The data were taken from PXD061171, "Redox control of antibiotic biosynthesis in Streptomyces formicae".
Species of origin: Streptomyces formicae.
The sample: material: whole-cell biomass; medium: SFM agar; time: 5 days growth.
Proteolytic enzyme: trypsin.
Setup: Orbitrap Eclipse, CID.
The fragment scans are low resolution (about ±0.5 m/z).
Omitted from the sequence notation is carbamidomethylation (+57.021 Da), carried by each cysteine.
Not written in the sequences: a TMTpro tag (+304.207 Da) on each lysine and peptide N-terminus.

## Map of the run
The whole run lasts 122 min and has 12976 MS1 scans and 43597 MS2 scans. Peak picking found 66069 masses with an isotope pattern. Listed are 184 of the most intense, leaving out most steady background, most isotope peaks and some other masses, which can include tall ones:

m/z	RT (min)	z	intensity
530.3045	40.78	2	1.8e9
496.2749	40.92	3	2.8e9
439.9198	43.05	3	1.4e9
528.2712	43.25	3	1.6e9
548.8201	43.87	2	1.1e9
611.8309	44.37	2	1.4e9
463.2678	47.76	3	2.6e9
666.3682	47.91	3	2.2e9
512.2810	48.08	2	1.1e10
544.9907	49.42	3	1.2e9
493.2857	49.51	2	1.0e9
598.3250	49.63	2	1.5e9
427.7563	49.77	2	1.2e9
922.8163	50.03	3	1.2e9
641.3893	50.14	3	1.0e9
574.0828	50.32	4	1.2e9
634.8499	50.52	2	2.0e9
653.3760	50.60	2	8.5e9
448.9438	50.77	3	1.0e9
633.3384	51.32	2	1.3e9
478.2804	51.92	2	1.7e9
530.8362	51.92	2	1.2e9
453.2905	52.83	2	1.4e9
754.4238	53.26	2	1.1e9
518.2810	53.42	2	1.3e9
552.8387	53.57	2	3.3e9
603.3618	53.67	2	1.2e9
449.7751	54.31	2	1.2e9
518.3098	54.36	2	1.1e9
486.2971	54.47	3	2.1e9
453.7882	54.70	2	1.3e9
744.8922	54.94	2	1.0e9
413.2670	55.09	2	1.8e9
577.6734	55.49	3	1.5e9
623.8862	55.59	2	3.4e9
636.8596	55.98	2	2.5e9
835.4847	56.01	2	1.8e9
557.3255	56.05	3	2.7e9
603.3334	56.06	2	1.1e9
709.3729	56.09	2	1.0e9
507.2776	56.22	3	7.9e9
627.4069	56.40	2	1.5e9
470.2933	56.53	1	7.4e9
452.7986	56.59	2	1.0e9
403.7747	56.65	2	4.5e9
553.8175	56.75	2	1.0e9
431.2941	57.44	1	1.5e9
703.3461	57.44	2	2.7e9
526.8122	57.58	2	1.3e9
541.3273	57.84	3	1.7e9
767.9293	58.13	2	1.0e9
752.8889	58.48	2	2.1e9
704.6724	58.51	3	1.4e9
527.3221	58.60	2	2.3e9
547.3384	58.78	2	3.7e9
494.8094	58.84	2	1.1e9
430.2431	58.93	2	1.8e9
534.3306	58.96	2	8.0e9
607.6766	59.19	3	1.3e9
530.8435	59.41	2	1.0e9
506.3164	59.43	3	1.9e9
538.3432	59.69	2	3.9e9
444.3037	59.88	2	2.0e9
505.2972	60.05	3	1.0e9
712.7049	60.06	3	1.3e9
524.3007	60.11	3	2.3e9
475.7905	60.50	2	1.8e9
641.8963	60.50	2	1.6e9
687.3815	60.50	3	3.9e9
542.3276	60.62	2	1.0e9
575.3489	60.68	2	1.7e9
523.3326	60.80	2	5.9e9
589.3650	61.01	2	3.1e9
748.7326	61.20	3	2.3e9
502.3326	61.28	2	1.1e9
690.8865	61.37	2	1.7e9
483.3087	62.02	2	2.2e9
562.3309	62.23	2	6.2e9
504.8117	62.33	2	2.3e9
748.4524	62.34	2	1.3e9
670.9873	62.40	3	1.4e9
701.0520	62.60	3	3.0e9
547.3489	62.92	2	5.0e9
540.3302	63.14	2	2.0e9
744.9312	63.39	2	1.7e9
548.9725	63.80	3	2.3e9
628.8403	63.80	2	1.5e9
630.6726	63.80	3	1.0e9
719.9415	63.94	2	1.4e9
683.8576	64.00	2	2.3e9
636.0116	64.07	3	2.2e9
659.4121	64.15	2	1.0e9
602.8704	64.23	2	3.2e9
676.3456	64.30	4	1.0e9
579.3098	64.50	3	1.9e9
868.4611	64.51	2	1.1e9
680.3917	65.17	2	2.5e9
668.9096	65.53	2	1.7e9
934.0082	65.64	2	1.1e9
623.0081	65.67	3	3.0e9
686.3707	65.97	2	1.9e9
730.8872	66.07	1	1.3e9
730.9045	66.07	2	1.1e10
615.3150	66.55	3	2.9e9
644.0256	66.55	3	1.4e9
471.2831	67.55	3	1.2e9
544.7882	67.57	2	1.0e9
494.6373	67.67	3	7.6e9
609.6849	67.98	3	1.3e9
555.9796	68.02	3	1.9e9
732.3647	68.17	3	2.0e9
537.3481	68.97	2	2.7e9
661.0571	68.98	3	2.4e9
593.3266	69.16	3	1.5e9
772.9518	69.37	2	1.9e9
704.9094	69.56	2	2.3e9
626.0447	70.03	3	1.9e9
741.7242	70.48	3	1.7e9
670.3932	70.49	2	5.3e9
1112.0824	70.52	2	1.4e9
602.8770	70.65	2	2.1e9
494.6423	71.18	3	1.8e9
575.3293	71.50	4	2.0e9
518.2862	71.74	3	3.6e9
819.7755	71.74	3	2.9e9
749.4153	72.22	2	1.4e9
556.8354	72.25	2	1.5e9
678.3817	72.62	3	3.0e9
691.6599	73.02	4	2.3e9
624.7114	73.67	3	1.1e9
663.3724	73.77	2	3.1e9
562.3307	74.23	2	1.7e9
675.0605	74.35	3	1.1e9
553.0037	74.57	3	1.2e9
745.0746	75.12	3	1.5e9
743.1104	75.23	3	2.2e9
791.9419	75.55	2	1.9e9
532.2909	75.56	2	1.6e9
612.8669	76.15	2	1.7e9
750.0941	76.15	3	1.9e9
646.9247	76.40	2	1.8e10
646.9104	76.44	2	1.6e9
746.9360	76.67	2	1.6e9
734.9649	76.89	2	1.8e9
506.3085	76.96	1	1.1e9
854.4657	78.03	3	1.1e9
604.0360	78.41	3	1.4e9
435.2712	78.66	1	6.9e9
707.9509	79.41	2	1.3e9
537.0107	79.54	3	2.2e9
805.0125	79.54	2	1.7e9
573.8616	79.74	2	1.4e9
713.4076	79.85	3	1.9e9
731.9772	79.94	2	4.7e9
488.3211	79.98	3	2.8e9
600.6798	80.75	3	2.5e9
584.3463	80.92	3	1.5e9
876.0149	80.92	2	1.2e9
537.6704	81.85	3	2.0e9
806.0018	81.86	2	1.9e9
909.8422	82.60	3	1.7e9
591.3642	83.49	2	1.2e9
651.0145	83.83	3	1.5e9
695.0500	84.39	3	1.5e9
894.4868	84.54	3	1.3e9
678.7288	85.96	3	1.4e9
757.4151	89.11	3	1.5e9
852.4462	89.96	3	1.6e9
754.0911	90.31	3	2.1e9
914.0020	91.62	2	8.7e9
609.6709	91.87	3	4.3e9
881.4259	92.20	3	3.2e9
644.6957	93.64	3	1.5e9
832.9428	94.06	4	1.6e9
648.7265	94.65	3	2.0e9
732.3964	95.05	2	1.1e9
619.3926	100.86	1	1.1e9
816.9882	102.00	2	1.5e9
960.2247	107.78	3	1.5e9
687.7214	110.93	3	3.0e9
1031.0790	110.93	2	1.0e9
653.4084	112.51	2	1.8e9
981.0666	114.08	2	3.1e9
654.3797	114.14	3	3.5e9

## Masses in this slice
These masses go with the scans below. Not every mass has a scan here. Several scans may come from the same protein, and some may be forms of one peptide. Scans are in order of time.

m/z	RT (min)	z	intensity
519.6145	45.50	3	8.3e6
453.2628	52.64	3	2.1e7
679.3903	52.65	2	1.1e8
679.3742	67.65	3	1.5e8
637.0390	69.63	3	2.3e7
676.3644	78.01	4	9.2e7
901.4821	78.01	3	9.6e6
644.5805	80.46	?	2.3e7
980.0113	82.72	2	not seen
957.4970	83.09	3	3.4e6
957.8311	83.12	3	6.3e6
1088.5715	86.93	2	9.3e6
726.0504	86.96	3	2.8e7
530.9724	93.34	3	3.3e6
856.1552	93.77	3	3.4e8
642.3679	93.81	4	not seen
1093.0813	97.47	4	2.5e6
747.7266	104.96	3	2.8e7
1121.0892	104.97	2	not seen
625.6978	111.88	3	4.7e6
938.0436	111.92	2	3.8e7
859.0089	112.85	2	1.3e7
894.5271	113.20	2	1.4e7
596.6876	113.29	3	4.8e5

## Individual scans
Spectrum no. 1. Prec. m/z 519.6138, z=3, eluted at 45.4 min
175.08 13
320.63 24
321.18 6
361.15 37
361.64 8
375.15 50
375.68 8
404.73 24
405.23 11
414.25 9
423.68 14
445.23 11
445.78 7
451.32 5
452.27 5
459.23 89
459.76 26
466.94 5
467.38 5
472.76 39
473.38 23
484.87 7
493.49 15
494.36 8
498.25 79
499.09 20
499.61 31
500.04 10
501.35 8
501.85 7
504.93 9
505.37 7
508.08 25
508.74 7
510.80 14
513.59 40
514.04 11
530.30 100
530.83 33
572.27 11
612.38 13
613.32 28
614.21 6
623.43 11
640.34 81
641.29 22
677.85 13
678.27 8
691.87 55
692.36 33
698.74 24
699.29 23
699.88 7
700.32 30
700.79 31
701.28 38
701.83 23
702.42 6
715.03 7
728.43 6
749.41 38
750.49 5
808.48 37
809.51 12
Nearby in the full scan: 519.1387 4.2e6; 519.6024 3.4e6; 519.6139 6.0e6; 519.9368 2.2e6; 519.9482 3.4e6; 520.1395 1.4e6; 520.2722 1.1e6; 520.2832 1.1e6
Fragment annotation: {"175.08": "y1", "498.25": "y3", "613.32": "y4", "728.43": "y5", "472.76": "b6 2+", "623.43": "b8 2+", "691.87": "b9 2+", "530.30": "b7 2+ or a2", "513.59": "precursor-H2O 3+", "499.09": "y3 isotope", "614.21": "y4 isotope"}
What it could be:
#1 RPGTIDDWHR | high, 95%

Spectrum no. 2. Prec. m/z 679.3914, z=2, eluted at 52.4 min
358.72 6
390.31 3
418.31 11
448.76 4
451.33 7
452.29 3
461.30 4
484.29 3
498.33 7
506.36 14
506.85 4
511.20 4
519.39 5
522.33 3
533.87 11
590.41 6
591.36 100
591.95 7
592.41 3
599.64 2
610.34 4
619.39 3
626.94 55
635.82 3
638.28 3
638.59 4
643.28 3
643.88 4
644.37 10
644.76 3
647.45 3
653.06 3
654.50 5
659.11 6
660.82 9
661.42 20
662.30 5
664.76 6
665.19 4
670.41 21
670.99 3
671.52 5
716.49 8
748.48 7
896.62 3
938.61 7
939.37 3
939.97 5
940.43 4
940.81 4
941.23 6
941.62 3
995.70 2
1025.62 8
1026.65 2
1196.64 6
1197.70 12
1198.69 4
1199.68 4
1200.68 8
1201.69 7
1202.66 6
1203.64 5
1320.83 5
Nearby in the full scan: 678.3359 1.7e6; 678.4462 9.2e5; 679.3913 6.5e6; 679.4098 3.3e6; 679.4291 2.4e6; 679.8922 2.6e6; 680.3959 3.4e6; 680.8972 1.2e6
Fragment annotation: {"590.41": "y6", "461.30": "b1", "896.62": "b5", "995.70": "b6", "533.87": "b7 2+", "591.36": "b8 2+", "626.94": "b9 2+", "654.50": "b3-NH3", "670.41": "precursor-H2O 2+"}
What it could be:
#1 RPLPQVADAS | very high, 99%

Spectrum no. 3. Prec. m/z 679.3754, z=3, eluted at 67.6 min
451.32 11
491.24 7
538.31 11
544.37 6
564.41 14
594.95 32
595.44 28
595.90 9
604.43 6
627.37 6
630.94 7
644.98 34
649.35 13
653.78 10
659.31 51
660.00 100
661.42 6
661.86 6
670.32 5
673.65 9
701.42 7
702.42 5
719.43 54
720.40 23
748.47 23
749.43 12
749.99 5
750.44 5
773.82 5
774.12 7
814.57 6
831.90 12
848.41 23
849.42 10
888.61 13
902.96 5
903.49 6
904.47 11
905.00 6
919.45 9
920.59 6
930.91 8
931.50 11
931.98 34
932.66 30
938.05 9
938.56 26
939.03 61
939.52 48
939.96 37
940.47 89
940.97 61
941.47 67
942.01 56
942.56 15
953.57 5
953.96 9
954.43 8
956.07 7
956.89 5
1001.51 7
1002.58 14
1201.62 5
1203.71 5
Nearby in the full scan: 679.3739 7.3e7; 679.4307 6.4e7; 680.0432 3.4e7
Fragment annotation: {"538.31": "y4", "748.47": "y6", "904.47": "y7", "594.95": "y11 2+", "659.31": "y12 2+", "491.24": "b2", "604.43": "b3", "719.43": "b4", "848.41": "b5", "919.45": "b6", "644.98": "b10 2+", "749.99": "b12 2+", "831.90": "b13 2+", "931.98": "b15 2+", "701.42": "b4-H2O", "673.65": "precursor-H2O 3+", "720.40": "b4 isotope", "749.43": "y6 isotope", "849.42": "b5 isotope", "920.59": "b6 isotope"}
What it could be:
#1 GELDEAVGGRPLYLSR | very high, 99%

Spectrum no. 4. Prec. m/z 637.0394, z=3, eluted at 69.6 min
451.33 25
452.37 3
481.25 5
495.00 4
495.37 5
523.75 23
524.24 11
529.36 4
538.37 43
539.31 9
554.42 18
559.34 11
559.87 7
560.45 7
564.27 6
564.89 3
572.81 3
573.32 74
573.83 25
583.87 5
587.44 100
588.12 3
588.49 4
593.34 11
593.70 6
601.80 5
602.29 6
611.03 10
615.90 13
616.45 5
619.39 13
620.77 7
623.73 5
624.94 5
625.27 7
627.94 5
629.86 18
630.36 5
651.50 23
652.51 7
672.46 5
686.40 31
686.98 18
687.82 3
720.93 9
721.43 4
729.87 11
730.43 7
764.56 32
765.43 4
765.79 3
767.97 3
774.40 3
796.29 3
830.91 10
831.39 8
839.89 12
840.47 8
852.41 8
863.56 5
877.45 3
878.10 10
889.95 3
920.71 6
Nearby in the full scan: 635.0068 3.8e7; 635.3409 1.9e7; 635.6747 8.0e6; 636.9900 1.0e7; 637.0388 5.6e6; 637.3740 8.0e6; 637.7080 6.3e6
Fragment annotation: {"451.33": "y1", "538.37": "y2", "651.50": "y3", "764.56": "y4", "863.56": "y5", "920.71": "y6", "529.36": "y7 2+", "852.41": "b5", "523.75": "b7 2+", "573.32": "b8 2+", "629.86": "b9 2+", "729.87": "b11 2+", "720.93": "b11-H2O 2+", "452.37": "y1 isotope", "652.51": "y3 isotope", "765.43": "y4 isotope"}
What it could be:
#1 SFTPDHGVLLSK | very high, 99%

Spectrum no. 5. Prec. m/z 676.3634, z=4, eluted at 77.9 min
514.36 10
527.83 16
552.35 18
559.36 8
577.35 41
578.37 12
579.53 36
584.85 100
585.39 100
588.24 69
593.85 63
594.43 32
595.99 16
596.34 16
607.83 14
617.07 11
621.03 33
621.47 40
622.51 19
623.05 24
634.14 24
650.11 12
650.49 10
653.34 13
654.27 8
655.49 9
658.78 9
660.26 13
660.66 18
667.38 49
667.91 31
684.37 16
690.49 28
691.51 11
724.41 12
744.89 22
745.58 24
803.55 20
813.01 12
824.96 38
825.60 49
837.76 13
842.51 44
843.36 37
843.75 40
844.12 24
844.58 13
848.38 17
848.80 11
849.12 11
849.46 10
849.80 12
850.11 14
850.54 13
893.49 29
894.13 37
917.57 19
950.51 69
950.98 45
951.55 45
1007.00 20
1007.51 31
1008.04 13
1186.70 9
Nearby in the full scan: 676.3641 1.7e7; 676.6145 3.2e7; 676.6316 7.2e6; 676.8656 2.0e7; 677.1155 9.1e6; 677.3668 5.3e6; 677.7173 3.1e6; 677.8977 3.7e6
Fragment annotation: {"653.34": "y5", "724.41": "y6", "744.89": "y13 2+", "824.96": "y14 2+", "893.49": "y15 2+", "950.98": "y16 2+", "1007.51": "y17 2+", "577.35": "b3", "690.49": "b4", "803.55": "b5", "917.57": "b6", "527.83": "b7 2+", "607.83": "b8 2+", "585.39": "b13 3+", "559.36": "b3-H2O", "578.37": "b3 isotope", "691.51": "b4 isotope"}
What it could be:
#1 GNTLLNHCGIRPDLLAYTVDR | very high, 99%

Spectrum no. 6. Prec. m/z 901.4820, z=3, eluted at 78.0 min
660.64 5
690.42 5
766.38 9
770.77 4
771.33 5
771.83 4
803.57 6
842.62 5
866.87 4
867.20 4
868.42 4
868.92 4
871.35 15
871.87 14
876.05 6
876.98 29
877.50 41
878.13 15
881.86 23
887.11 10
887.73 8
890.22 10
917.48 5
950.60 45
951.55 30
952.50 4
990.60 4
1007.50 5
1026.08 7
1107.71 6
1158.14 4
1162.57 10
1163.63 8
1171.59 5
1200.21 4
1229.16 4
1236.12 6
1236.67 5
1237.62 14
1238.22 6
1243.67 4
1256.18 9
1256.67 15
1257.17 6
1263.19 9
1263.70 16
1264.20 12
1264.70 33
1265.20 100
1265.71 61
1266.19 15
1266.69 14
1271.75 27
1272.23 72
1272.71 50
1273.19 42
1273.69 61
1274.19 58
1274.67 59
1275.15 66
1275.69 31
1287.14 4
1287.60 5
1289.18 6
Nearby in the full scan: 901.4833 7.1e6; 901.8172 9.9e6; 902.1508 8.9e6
Same neutral mass as scan 5, at another charge and at about the same time. The peaks in common include scan 5's b4, b5 and b6.
Fragment annotation: {"1162.57": "y10", "690.42": "b4", "803.57": "b5", "917.48": "b6", "1271.75": "b9", "876.98": "b13 2+", "1264.70": "b20 2+", "950.60": "y8 or y16 2+", "1163.63": "y10 isotope"}
What it could be:
#1 GNTLLNHCGIRPDLLAYTVDR | high, 90%

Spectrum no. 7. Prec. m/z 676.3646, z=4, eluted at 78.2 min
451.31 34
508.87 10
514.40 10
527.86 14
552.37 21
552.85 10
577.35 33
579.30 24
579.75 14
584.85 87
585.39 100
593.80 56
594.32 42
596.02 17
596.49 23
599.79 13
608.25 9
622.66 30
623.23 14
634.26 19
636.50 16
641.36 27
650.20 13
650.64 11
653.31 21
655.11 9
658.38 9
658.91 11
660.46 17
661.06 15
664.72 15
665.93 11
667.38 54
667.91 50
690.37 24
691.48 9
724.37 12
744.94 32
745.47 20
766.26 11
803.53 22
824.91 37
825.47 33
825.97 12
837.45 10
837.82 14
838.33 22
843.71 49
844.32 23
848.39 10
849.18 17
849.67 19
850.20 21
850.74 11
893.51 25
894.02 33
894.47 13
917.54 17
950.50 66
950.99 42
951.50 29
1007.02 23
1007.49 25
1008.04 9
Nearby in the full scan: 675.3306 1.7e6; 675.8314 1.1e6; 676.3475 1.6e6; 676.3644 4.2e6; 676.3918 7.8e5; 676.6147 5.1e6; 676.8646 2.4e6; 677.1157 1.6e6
The same precursor as scan 5 and at about the same time. Shared peaks include that scan's b6, b7 2+, y5, y6, y13 2+, y14 2+, y15 2+ and y17 2+.
Fragment annotation: {"653.31": "y5", "724.37": "y6", "837.45": "y7", "950.50": "y8", "744.94": "y13 2+", "824.91": "y14 2+", "893.51": "y15 2+", "1007.02": "y17 2+", "577.35": "b3", "690.37": "b4", "803.53": "b5", "917.54": "b6", "527.86": "b7 2+", "843.71": "b20 3+", "691.48": "b4 isotope"}
What it could be:
#1 GNTLLNHCGIRPDLLAYTVDR | very high, 99%

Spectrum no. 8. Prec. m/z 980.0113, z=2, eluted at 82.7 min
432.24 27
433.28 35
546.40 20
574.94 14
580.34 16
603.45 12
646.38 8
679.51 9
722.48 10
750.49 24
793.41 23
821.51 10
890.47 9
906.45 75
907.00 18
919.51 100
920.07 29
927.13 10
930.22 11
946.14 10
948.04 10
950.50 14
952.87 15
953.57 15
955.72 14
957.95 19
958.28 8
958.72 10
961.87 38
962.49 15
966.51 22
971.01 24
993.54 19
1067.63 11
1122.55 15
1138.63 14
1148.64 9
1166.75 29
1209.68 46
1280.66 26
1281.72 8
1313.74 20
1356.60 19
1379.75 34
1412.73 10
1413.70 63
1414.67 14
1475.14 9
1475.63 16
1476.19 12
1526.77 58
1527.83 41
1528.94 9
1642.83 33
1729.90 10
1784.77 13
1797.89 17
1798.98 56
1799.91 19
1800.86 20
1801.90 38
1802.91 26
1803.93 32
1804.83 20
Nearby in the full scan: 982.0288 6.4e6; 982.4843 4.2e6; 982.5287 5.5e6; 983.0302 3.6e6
Fragment annotation: {"432.24": "y4", "646.38": "y6", "793.41": "y7", "993.54": "y9", "1122.55": "y10", "1209.68": "y11", "1356.60": "y12", "1413.70": "y13", "1526.77": "y14", "433.28": "b1", "546.40": "b2", "603.45": "b3", "750.49": "b4", "966.51": "b6", "1067.63": "b7", "1166.75": "b8", "1313.74": "b9", "1412.73": "b10", "1642.83": "b12", "1148.64": "b8-H2O", "722.48": "a4", "1138.63": "a8", "971.01": "precursor-H2O 2+", "1414.67": "y13 isotope"}
What it could be:
#1 QLGFSETVFVDDAAR | very high, 99%

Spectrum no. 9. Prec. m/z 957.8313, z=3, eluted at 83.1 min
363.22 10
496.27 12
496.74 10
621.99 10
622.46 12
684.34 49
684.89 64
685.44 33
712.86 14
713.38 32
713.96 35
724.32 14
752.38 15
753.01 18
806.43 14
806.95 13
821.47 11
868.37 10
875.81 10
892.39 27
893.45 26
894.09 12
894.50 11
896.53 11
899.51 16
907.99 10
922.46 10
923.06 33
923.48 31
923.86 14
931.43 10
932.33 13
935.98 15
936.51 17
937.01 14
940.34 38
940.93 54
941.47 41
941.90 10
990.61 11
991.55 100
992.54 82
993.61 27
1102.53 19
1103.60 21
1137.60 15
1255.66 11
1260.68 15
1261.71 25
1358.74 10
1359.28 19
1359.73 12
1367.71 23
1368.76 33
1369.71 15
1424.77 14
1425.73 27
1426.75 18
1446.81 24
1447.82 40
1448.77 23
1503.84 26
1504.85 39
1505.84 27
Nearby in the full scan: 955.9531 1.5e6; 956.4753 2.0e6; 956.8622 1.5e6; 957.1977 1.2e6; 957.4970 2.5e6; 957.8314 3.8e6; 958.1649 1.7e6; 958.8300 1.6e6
Fragment annotation: {"363.22": "y3", "821.47": "y9", "892.39": "y10", "1102.53": "y12", "1367.71": "y15", "684.34": "y15 2+", "1424.77": "y16", "712.86": "y16 2+", "940.93": "y20 2+", "991.55": "b7", "1260.68": "b10", "1446.81": "b11", "1503.84": "b12", "931.43": "y20-H2O 2+"}
What it could be:
#1 FTGPQGVPTAWGPPAPIASGGN[Deamidated]AASTR picked at isotope +1 | very low, 35%
#2 another sequence or form | moderate, 65%

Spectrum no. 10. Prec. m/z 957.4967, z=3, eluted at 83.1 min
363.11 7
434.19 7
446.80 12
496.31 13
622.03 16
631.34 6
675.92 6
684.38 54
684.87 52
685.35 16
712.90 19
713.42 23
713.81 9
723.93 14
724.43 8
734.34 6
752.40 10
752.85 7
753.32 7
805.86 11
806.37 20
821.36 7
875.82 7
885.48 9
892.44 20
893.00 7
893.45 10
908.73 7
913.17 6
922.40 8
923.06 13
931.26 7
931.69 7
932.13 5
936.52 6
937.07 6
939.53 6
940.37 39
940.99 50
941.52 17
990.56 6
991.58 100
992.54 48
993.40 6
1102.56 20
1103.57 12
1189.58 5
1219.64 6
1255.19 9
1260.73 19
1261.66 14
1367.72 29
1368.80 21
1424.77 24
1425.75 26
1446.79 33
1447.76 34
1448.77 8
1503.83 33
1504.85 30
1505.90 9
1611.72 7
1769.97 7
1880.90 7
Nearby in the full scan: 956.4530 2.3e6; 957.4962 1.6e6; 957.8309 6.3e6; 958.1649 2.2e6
Fragment annotation: {"363.11": "y3", "434.19": "y4", "734.34": "y8", "821.36": "y9", "892.44": "y10", "1102.56": "y12", "1367.72": "y15", "684.38": "y15 2+", "1424.77": "y16", "712.90": "y16 2+", "806.37": "y17 2+", "940.37": "y20 2+", "991.58": "b7", "496.31": "b7 2+", "1189.58": "b9", "1260.73": "b10", "1446.79": "b11", "723.93": "b11 2+", "1503.83": "b12", "752.40": "b12 2+", "931.69": "y20-H2O 2+", "446.80": "y10 2+ or b6 2+", "992.54": "b7 isotope", "1103.57": "y12 isotope", "1261.66": "b10 isotope", "1368.80": "y15 isotope", "1447.76": "b11 isotope", "1504.85": "b12 isotope"}
What it could be:
#1 FTGPQGVPTAWGPPAPIASGGN[Deamidated]AASTR | moderate, 80%
#2 another sequence or form | very low, 20%

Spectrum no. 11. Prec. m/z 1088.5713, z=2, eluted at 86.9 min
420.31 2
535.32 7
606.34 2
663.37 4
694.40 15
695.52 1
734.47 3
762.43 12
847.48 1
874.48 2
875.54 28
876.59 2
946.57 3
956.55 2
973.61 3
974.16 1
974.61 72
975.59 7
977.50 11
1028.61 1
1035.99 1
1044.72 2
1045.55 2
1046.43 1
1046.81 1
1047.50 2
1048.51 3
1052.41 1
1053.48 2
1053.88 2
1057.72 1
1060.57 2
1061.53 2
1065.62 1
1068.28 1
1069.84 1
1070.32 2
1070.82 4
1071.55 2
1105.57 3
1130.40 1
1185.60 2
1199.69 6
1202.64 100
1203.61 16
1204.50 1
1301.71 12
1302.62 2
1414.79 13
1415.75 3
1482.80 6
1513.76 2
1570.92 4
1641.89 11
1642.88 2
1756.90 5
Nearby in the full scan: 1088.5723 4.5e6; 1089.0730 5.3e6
Fragment annotation: {"694.40": "y5", "977.50": "y8", "1048.51": "y9", "1105.57": "y10", "1202.64": "y11", "1301.71": "y12", "1414.79": "y13", "1570.92": "y15", "1641.89": "y16", "1756.90": "y17", "420.31": "b1", "535.32": "b2", "606.34": "b3", "663.37": "b4", "762.43": "b5", "875.54": "b6", "974.61": "b7", "1199.69": "b10", "1482.80": "b13", "956.55": "b7-H2O", "1053.48": "b8-H2O", "734.47": "a5", "946.57": "a7", "695.52": "y5 isotope", "876.59": "b6 isotope", "975.59": "b7 isotope", "1203.61": "y11 isotope", "1302.62": "y12 isotope", "1415.75": "y13 isotope", "1642.88": "y16 isotope"}
What it could be:
#1 DDAGVLVPGAPADYAVWR | very high, 99%

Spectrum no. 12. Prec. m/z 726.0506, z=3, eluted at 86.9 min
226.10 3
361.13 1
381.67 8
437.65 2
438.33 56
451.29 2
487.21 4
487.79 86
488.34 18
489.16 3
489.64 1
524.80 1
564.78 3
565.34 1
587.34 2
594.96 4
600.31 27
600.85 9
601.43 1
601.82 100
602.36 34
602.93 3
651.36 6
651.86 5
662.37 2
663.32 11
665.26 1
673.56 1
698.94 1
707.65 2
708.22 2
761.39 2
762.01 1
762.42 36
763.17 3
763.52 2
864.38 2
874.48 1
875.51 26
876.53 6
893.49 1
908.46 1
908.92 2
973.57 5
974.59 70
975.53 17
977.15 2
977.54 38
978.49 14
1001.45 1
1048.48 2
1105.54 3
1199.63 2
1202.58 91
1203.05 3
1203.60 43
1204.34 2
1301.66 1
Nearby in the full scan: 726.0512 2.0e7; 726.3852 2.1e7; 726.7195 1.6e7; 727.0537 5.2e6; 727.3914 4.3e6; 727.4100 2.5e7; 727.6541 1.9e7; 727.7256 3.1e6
Same neutral mass as scan 11, in a different charge state and at about the same time. Recurring here: scan 11's b4, b5, b6, b7, y8, y10, y11 and y12.
Fragment annotation: {"977.54": "y8", "1105.54": "y10", "1202.58": "y11", "601.82": "y11 2+", "1301.66": "y12", "651.36": "y12 2+", "708.22": "y13 2+", "663.32": "b4", "762.42": "b5", "875.51": "b6", "438.33": "b6 2+", "974.59": "b7", "487.79": "b7 2+", "564.78": "b9 2+", "600.31": "b10 2+", "876.53": "b6 isotope", "975.53": "b7 isotope", "978.49": "y8 isotope"}
What it could be:
#1 DDAGVLVPGAPADYAVWR | high, 90%

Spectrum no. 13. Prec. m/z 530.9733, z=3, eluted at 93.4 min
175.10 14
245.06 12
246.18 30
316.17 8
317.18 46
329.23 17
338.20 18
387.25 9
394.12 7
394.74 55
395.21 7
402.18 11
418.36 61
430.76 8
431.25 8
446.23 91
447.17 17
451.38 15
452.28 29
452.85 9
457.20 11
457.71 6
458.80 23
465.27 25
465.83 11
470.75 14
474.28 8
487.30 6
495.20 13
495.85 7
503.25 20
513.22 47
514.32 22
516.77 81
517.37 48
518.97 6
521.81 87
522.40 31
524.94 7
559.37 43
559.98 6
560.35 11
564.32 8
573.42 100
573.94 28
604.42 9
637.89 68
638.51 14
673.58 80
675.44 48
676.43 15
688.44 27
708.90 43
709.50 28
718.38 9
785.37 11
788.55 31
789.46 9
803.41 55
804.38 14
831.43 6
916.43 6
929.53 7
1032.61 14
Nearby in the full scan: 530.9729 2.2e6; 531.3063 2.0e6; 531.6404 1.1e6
Fragment annotation: {"175.10": "y1", "246.18": "y2", "317.18": "y3", "446.23": "y4", "559.37": "y5", "688.44": "y6", "803.41": "y7", "402.18": "y7 2+", "916.43": "y8", "458.80": "y8 2+", "418.36": "b1", "517.37": "b2", "604.42": "b3", "675.44": "b4", "788.55": "b5", "452.28": "b6 2+", "1032.61": "b7", "516.77": "b7 2+", "573.42": "b8 2+", "637.89": "b9 2+", "673.58": "b10 2+", "708.90": "b11 2+", "785.37": "y7-H2O", "564.32": "b8-H2O 2+", "524.94": "precursor-H2O 3+", "447.17": "y4 isotope", "676.43": "b4 isotope", "789.46": "b5 isotope", "804.38": "y7 isotope"}
What it could be:
#1 LVSALDELEAAR | very high, 99%

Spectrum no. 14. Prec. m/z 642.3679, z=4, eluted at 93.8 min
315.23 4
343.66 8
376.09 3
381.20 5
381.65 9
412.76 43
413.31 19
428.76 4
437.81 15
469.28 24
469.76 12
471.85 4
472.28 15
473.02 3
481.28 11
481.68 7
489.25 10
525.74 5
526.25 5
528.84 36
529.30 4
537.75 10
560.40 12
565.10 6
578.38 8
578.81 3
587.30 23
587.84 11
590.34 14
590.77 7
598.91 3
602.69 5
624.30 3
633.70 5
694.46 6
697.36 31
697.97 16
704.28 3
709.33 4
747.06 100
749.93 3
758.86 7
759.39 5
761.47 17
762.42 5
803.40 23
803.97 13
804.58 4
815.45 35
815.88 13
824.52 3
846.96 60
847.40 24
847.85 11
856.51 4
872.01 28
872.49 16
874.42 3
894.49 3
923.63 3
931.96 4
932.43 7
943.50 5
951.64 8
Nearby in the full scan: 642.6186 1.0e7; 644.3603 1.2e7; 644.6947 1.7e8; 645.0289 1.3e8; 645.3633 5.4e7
Fragment annotation: {"824.52": "y8", "412.76": "y8 2+", "469.28": "y9 2+", "590.34": "y11 2+", "697.36": "y13 2+", "747.06": "y14 2+", "803.40": "y15 2+", "846.96": "y16 2+", "560.40": "b3", "704.28": "b5", "761.47": "b6", "874.42": "b7", "694.46": "b12 2+", "815.45": "b14 2+", "872.01": "b15 2+", "709.33": "y7-H2O", "951.64": "y19-H2O 2+", "856.51": "b7-H2O", "489.25": "y5 or b2", "762.42": "b6 isotope"}
What it could be:
#1 ALASGGLSLVDVELLPTHGGSIR | very high, 99%

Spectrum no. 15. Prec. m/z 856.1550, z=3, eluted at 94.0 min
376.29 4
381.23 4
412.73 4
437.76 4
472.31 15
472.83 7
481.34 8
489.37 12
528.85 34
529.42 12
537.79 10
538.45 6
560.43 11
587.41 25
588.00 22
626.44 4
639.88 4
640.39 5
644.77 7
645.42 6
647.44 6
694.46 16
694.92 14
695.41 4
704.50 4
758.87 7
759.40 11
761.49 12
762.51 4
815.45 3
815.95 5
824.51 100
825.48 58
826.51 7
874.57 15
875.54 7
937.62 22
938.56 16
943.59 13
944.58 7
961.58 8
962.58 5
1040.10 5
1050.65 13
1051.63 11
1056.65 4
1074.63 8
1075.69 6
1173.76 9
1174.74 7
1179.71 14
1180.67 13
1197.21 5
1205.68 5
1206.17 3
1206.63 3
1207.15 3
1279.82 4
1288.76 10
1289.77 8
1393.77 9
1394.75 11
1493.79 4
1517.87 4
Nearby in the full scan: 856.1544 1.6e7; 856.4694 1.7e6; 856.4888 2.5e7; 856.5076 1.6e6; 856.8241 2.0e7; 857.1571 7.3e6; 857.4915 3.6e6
Same neutral mass as scan 14, at another charge and at about the same time. Shared peaks include that scan's b3, b5, b6, b7, b12 2+, b14 2+, y8 and y8 2+.
Fragment annotation: {"626.44": "y6", "824.51": "y8", "412.73": "y8 2+", "937.62": "y9", "1050.65": "y10", "1179.71": "y11", "639.88": "y12 2+", "1393.77": "y13", "376.29": "b1", "560.43": "b3", "647.44": "b4", "704.50": "b5", "761.49": "b6", "874.57": "b7", "961.58": "b8", "481.34": "b8 2+", "1074.63": "b9", "1173.76": "b10", "587.41": "b10 2+", "1288.76": "b11", "694.46": "b12 2+", "759.40": "b13 2+", "815.45": "b14 2+", "943.59": "b8-H2O", "1056.65": "b9-H2O", "528.85": "b9-H2O 2+", "489.37": "y5 or b2", "762.51": "b6 isotope", "825.48": "y8 isotope", "875.54": "b7 isotope", "938.56": "y9 isotope", "944.58": "b8-H2O isotope", "962.58": "b8 isotope", "1075.69": "b9 isotope", "1174.74": "b10 isotope", "1289.77": "b11 isotope"}
What it could be:
#1 ALASGGLSLVDVELLPTHGGSIR | very high, 99%

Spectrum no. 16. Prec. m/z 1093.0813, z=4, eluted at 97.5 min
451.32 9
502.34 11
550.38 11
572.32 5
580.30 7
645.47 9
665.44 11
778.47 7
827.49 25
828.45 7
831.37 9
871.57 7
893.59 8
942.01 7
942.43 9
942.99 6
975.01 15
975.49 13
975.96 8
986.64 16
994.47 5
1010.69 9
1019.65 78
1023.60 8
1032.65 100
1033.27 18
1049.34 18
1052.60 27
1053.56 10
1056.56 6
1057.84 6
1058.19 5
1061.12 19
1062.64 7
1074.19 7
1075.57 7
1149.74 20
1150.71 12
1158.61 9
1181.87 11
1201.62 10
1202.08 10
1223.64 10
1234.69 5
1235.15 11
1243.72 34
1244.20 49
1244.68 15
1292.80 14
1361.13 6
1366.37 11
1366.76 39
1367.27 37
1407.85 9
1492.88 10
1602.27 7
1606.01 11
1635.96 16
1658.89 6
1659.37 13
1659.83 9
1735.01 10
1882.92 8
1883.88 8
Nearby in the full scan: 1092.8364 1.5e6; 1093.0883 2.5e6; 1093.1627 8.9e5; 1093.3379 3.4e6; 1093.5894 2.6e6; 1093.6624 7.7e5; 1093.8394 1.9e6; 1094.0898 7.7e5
Fragment annotation: {"572.32": "y5", "827.49": "y8", "1052.60": "y10", "1223.64": "y12", "893.59": "y18 2+", "1882.92": "y19", "942.43": "y19 2+", "1158.61": "y20 2+", "1201.62": "y21 2+", "1074.19": "y28 3+", "645.47": "b4", "871.57": "b6", "986.64": "b7", "1149.74": "b8", "1243.72": "b17 2+", "1659.37": "b26 2+", "1366.37": "y24-H2O 2+", "828.45": "y8 isotope", "1053.56": "y10 isotope", "1150.71": "b8 isotope", "1883.88": "y19 isotope"}
What it could be:
#1 GALVLLDYPDEEFTVSKPAGSSLFGNPQPSASNVPR picked at isotope +1 | high, 90%

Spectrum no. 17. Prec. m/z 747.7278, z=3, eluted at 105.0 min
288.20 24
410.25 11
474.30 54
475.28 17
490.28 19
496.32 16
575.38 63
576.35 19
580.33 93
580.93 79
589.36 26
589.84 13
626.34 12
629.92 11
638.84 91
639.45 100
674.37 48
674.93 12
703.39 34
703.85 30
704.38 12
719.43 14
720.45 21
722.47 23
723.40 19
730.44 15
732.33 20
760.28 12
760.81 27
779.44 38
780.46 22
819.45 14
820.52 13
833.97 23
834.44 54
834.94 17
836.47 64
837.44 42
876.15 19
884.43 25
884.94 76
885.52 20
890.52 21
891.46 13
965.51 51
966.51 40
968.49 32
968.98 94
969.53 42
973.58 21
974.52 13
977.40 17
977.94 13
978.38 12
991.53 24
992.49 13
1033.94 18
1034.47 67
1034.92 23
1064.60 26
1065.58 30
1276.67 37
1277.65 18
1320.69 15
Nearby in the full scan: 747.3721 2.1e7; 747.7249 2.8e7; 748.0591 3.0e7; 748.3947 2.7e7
Fragment annotation: {"288.20": "y2", "474.30": "y3", "575.38": "y4", "722.47": "y5", "779.44": "y6", "836.47": "y7", "965.51": "y8", "1064.60": "y9", "720.45": "b5", "890.52": "b7", "991.53": "b8", "589.36": "b9 2+", "1276.67": "b10", "638.84": "b10 2+", "703.39": "b11 2+", "760.28": "b13 2+", "833.97": "b14 2+", "884.94": "b15 2+", "977.40": "b16 2+", "1034.47": "b17 2+", "973.58": "b8-H2O", "580.33": "b9-H2O 2+", "629.92": "b10-H2O 2+", "968.49": "b16-H2O 2+", "475.28": "y3 isotope", "576.35": "y4 isotope", "780.46": "y6 isotope", "837.44": "y7 isotope", "891.46": "b7 isotope", "966.51": "y8 isotope", "974.52": "b8-H2O isotope", "992.49": "b8 isotope", "1277.65": "b10 isotope"}
What it could be:
#1 TAAGDVATWVEGGFTWIR | very high, 99%

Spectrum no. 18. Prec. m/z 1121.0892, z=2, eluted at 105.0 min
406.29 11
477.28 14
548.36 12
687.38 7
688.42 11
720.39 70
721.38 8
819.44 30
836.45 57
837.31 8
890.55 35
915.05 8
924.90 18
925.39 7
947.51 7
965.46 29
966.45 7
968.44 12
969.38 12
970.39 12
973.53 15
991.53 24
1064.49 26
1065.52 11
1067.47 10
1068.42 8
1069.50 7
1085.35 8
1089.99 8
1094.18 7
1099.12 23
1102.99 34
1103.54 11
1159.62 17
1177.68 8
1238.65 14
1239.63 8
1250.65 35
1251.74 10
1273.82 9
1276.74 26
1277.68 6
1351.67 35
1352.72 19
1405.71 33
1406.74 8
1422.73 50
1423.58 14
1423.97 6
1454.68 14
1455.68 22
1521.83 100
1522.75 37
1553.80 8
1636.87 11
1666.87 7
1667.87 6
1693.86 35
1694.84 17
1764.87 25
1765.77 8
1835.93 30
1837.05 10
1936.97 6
The same neutral mass as scan 17, in a different charge state and at about the same time. Shared peaks include scan 17's b5, b7, b8, b10, y7, y8 and y9.
Fragment annotation: {"836.45": "y7", "965.46": "y8", "1064.49": "y9", "1250.65": "y10", "1351.67": "y11", "1422.73": "y12", "1521.83": "y13", "1636.87": "y14", "1693.86": "y15", "1764.87": "y16", "1835.93": "y17", "406.29": "b1", "477.28": "b2", "548.36": "b3", "720.39": "b5", "819.44": "b6", "890.55": "b7", "991.53": "b8", "1177.68": "b9", "1276.74": "b10", "1405.71": "b11", "1666.87": "b14", "947.51": "y8-H2O", "973.53": "b8-H2O", "1159.62": "b9-H2O", "1936.97": "b16-NH3", "721.38": "b5 isotope", "837.31": "y7 isotope", "966.45": "y8 isotope", "1065.52": "y9 isotope", "1251.74": "y10 isotope", "1277.68": "b10 isotope", "1352.72": "y11 isotope", "1406.74": "b11 isotope", "1423.58": "y12 isotope", "1522.75": "y13 isotope", "1667.87": "b14 isotope", "1694.84": "y15 isotope", "1765.77": "y16 isotope", "1837.05": "y17 isotope"}
What it could be:
#1 TAAGDVATWVEGGFTWIR | very high, 99%

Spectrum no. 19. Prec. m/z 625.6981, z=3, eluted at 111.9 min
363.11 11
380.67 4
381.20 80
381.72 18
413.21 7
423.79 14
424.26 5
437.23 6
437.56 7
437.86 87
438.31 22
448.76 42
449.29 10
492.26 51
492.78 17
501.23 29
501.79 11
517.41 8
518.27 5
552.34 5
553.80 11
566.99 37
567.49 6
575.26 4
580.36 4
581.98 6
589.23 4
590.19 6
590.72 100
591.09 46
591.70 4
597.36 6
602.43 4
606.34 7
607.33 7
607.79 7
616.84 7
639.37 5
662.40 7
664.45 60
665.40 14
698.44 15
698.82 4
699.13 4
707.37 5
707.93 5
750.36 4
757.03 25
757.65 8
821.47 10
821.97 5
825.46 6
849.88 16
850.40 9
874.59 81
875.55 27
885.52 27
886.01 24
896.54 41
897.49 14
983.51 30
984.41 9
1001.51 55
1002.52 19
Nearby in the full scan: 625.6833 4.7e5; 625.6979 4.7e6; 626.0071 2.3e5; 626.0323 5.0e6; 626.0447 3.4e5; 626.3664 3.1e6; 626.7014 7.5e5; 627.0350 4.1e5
Fragment annotation: {"363.11": "y4", "575.26": "y6", "662.40": "y7", "1001.51": "y10", "517.41": "b2", "664.45": "b3", "874.59": "b5", "757.03": "b11 2+", "821.47": "b12 2+", "849.88": "b13 2+", "885.52": "b14 2+", "698.44": "b10-H2O 2+", "665.40": "b3 isotope", "875.55": "b5 isotope", "1002.52": "y10 isotope"}
What it could be:
#1 LVFPIPELSIVEGAS | high, 90%

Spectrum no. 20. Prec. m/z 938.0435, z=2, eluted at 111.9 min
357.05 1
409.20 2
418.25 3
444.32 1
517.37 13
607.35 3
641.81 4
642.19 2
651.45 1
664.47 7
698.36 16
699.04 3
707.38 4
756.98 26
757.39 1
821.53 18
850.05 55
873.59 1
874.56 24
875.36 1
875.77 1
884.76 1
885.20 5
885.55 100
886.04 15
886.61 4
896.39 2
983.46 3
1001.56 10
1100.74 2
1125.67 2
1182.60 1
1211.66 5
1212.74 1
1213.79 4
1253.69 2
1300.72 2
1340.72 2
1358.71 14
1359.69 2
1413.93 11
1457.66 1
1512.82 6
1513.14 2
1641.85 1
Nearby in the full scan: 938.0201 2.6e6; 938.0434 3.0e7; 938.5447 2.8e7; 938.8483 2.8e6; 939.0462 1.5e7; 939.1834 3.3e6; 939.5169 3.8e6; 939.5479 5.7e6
Same neutral mass as scan 19, at another charge and at about the same time. Shared peaks include scan 19's b2, b3, b5 and y10.
Fragment annotation: {"1001.56": "y10", "1211.66": "y12", "1358.71": "y13", "418.25": "b1", "517.37": "b2", "664.47": "b3", "874.56": "b5", "1100.74": "b7", "1213.79": "b8", "1413.93": "b10", "1512.82": "b11", "757.39": "y8-H2O", "983.46": "y10-H2O", "1340.72": "y13-H2O", "1212.74": "y12 isotope", "1359.69": "y13 isotope"}
What it could be:
#1 LVFPIPELSIVEGAS | very high, 99%

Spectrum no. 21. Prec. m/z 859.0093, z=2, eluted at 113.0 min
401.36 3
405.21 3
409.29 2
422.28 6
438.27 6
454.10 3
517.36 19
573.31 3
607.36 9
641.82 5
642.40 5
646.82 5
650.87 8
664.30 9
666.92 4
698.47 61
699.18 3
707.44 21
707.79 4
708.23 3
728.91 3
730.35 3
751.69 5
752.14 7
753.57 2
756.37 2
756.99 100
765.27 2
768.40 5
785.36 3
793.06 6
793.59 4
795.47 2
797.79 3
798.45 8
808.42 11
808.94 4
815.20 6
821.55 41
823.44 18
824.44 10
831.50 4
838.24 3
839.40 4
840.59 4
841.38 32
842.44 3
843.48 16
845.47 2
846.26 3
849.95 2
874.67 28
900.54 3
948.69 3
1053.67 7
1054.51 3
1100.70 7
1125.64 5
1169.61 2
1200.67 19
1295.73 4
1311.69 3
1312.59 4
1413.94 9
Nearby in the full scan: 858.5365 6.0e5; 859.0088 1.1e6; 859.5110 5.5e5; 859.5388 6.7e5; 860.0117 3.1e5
Relative to scan 20, this peptide measures about 158.07 Da lighter. Shared peaks include that scan's b2, b3, b5, b7 and b10. Shifted by that mass: that scan's y10 to 843.48 (y8 here), y12 to 1053.67 (y10 here), y13 to 1200.67 (y11 here).
Fragment annotation: {"843.48": "y8", "1053.67": "y10", "1200.67": "y11", "517.36": "b2", "664.30": "b3", "874.67": "b5", "1100.70": "b7", "1413.94": "b10", "1054.51": "y10 isotope"}
What it could be:
#1 LVFPIPELSIVEG | high, 90%

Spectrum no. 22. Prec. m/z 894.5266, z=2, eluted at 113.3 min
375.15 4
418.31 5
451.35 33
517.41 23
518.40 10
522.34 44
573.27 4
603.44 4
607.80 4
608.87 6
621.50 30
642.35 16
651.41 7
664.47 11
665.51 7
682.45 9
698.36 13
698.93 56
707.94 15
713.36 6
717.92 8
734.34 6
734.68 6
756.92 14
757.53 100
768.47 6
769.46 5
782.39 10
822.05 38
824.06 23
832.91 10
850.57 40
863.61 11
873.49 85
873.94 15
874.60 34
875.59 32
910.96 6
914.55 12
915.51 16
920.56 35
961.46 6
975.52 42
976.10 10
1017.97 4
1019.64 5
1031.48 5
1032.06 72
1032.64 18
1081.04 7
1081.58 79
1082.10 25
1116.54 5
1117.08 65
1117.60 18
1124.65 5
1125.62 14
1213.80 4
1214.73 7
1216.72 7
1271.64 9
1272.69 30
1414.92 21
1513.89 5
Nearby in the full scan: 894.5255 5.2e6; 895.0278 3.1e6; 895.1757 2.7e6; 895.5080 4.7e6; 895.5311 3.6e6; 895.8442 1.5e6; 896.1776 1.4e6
Relative to scan 21, this peptide measures about 71.03 Da heavier. Recurring here: that scan's b2 and b3. Moved by the same mass: that scan's y8 to 914.55 (y9 here), y10 to 1124.65 (y11 here), y11 to 1271.64 (y12 here).
Fragment annotation: {"375.15": "y4", "914.55": "y9", "1124.65": "y11", "1271.64": "y12", "418.31": "b1", "517.41": "b2", "664.47": "b3", "1213.80": "b8", "1272.69": "a9", "518.40": "b2 isotope"}
What it could be:
#1 LVFPIPELSIVEGA | low, 60%
#2 another sequence or form | low, 40%

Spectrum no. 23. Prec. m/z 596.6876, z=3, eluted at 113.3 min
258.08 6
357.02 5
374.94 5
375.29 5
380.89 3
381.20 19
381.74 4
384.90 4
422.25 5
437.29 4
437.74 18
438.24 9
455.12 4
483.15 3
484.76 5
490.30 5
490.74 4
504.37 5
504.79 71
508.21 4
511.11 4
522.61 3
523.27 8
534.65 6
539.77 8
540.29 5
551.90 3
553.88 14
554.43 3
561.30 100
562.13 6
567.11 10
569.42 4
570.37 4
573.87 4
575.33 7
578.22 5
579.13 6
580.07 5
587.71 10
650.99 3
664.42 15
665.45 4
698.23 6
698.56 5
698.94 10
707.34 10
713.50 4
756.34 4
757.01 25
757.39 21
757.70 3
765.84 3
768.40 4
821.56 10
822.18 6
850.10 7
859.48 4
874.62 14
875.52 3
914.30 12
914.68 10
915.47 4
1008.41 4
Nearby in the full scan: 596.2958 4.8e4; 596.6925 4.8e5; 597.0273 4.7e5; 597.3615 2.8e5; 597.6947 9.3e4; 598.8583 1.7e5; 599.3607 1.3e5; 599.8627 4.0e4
Compared with scan 19, the neutral mass is about 87.03 Da lighter. The peaks in common include that scan's b3, b5, b11 2+ and b12 2+. Moved by the same mass: that scan's y7 to 575.33 (y6 here).
Fragment annotation: {"375.29": "y4", "575.33": "y6", "664.42": "b3", "874.62": "b5", "707.34": "b10 2+", "757.01": "b11 2+", "821.56": "b12 2+", "665.45": "b3 isotope", "875.52": "b5 isotope"}
What it could be:
#1 LVFPIPELSIVEGA | high, 90%

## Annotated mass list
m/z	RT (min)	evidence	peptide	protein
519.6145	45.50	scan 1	RPGTIDDWHR	Uncharacterized protein (A0A291Q517)
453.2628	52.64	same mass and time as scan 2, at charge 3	RPLPQVADAS	Phenazine biosynthesis protein PhzF like (A0A291Q0I2)
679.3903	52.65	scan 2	RPLPQVADAS	Phenazine biosynthesis protein PhzF like (A0A291Q0I2)
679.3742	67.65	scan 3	GELDEAVGGRPLYLSR	Exoenzymes regulatory protein AepA in lipid-linked oligosaccharide synthesis cluster (A0A291Q3Y6)
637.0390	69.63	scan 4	SFTPDHGVLLSK	Peptidase M6-like domain-containing protein (A0A291QND1)
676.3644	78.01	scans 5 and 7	GNTLLNHCGIRPDLLAYTVDR	Methyltransferase, putative (A0A291Q106)
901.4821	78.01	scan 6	GNTLLNHCGIRPDLLAYTVDR	Methyltransferase, putative (A0A291Q106)
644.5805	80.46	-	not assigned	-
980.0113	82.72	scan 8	QLGFSETVFVDDAAR	Phenazine biosynthesis protein PhzF like (A0A291Q0I2)
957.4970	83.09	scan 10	FTGPQGVPTAWGPPAPIASGGN[Deamidated]AASTR (uncertain)	Peptidase M6-like domain-containing protein (A0A291QND1), if the peptide is right
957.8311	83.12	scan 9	FTGPQGVPTAWGPPAPIASGGN[Deamidated]AASTR picked at isotope +1 (only a guess)	Peptidase M6-like domain-containing protein (A0A291QND1), if the peptide is right
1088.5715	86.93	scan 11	DDAGVLVPGAPADYAVWR	Exoenzymes regulatory protein AepA in lipid-linked oligosaccharide synthesis cluster (A0A291Q3Y6)
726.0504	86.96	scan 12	DDAGVLVPGAPADYAVWR	Exoenzymes regulatory protein AepA in lipid-linked oligosaccharide synthesis cluster (A0A291Q3Y6)
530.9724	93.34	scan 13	LVSALDELEAAR	Uncharacterized protein (A0A291Q517)
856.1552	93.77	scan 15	ALASGGLSLVDVELLPTHGGSIR	Methyltransferase, putative (A0A291Q106)
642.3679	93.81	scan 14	ALASGGLSLVDVELLPTHGGSIR	Methyltransferase, putative (A0A291Q106)
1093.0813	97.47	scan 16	GALVLLDYPDEEFTVSKPAGSSLFGNPQPSASNVPR picked at isotope +1	Peptidase M6-like domain-containing protein (A0A291QND1)
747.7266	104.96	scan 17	TAAGDVATWVEGGFTWIR	Phenazine biosynthesis protein PhzF like (A0A291Q0I2)
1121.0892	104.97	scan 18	TAAGDVATWVEGGFTWIR	Phenazine biosynthesis protein PhzF like (A0A291Q0I2)
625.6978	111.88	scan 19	LVFPIPELSIVEGAS	Methyltransferase, putative (A0A291Q106)
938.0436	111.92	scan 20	LVFPIPELSIVEGAS	Methyltransferase, putative (A0A291Q106)
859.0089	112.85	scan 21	LVFPIPELSIVEG	Methyltransferase, putative (A0A291Q106)
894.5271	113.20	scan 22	LVFPIPELSIVEGA (uncertain)	Methyltransferase, putative (A0A291Q106), if the peptide is right
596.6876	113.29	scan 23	LVFPIPELSIVEGA	Methyltransferase, putative (A0A291Q106)

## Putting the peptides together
- Scans 1 and 13: 2 peptides of Uncharacterized protein (KY5_1559, A0A291Q517). These scans cover residues 62-73 and 97-106 of its 202 residues.
- Scans 2, 8, 17 and 18: 3 peptides of Phenazine biosynthesis protein PhzF like (KY5_0212, A0A291Q0I2). These scans cover residues 42-56, 94-111 and 222-231 of its 231 residues.
- Scans 3, 11 and 12: 2 peptides of Exoenzymes regulatory protein AepA in lipid-linked oligosaccharide synthesis cluster (KY5_1166c, A0A291Q3Y6). These scans cover residues 143-158 and 481-498 of its 553 residues.
- Scans 4 and 16: 2 peptides of Peptidase M6-like domain-containing protein (KY5_8028c, A0A291QND1). These scans cover residues 101-136 and 465-476 of its 692 residues. Scans 9 and 10 may belong here too.
- Scans 5, 6, 7, 14, 15, 19, 20, 21 and 23: 5 peptides of Methyltransferase, putative (KY5_0156c, A0A291Q106). These scans cover residues 232-254, 325-345 and 400-414 of its 420 residues. Scan 22 may belong here too.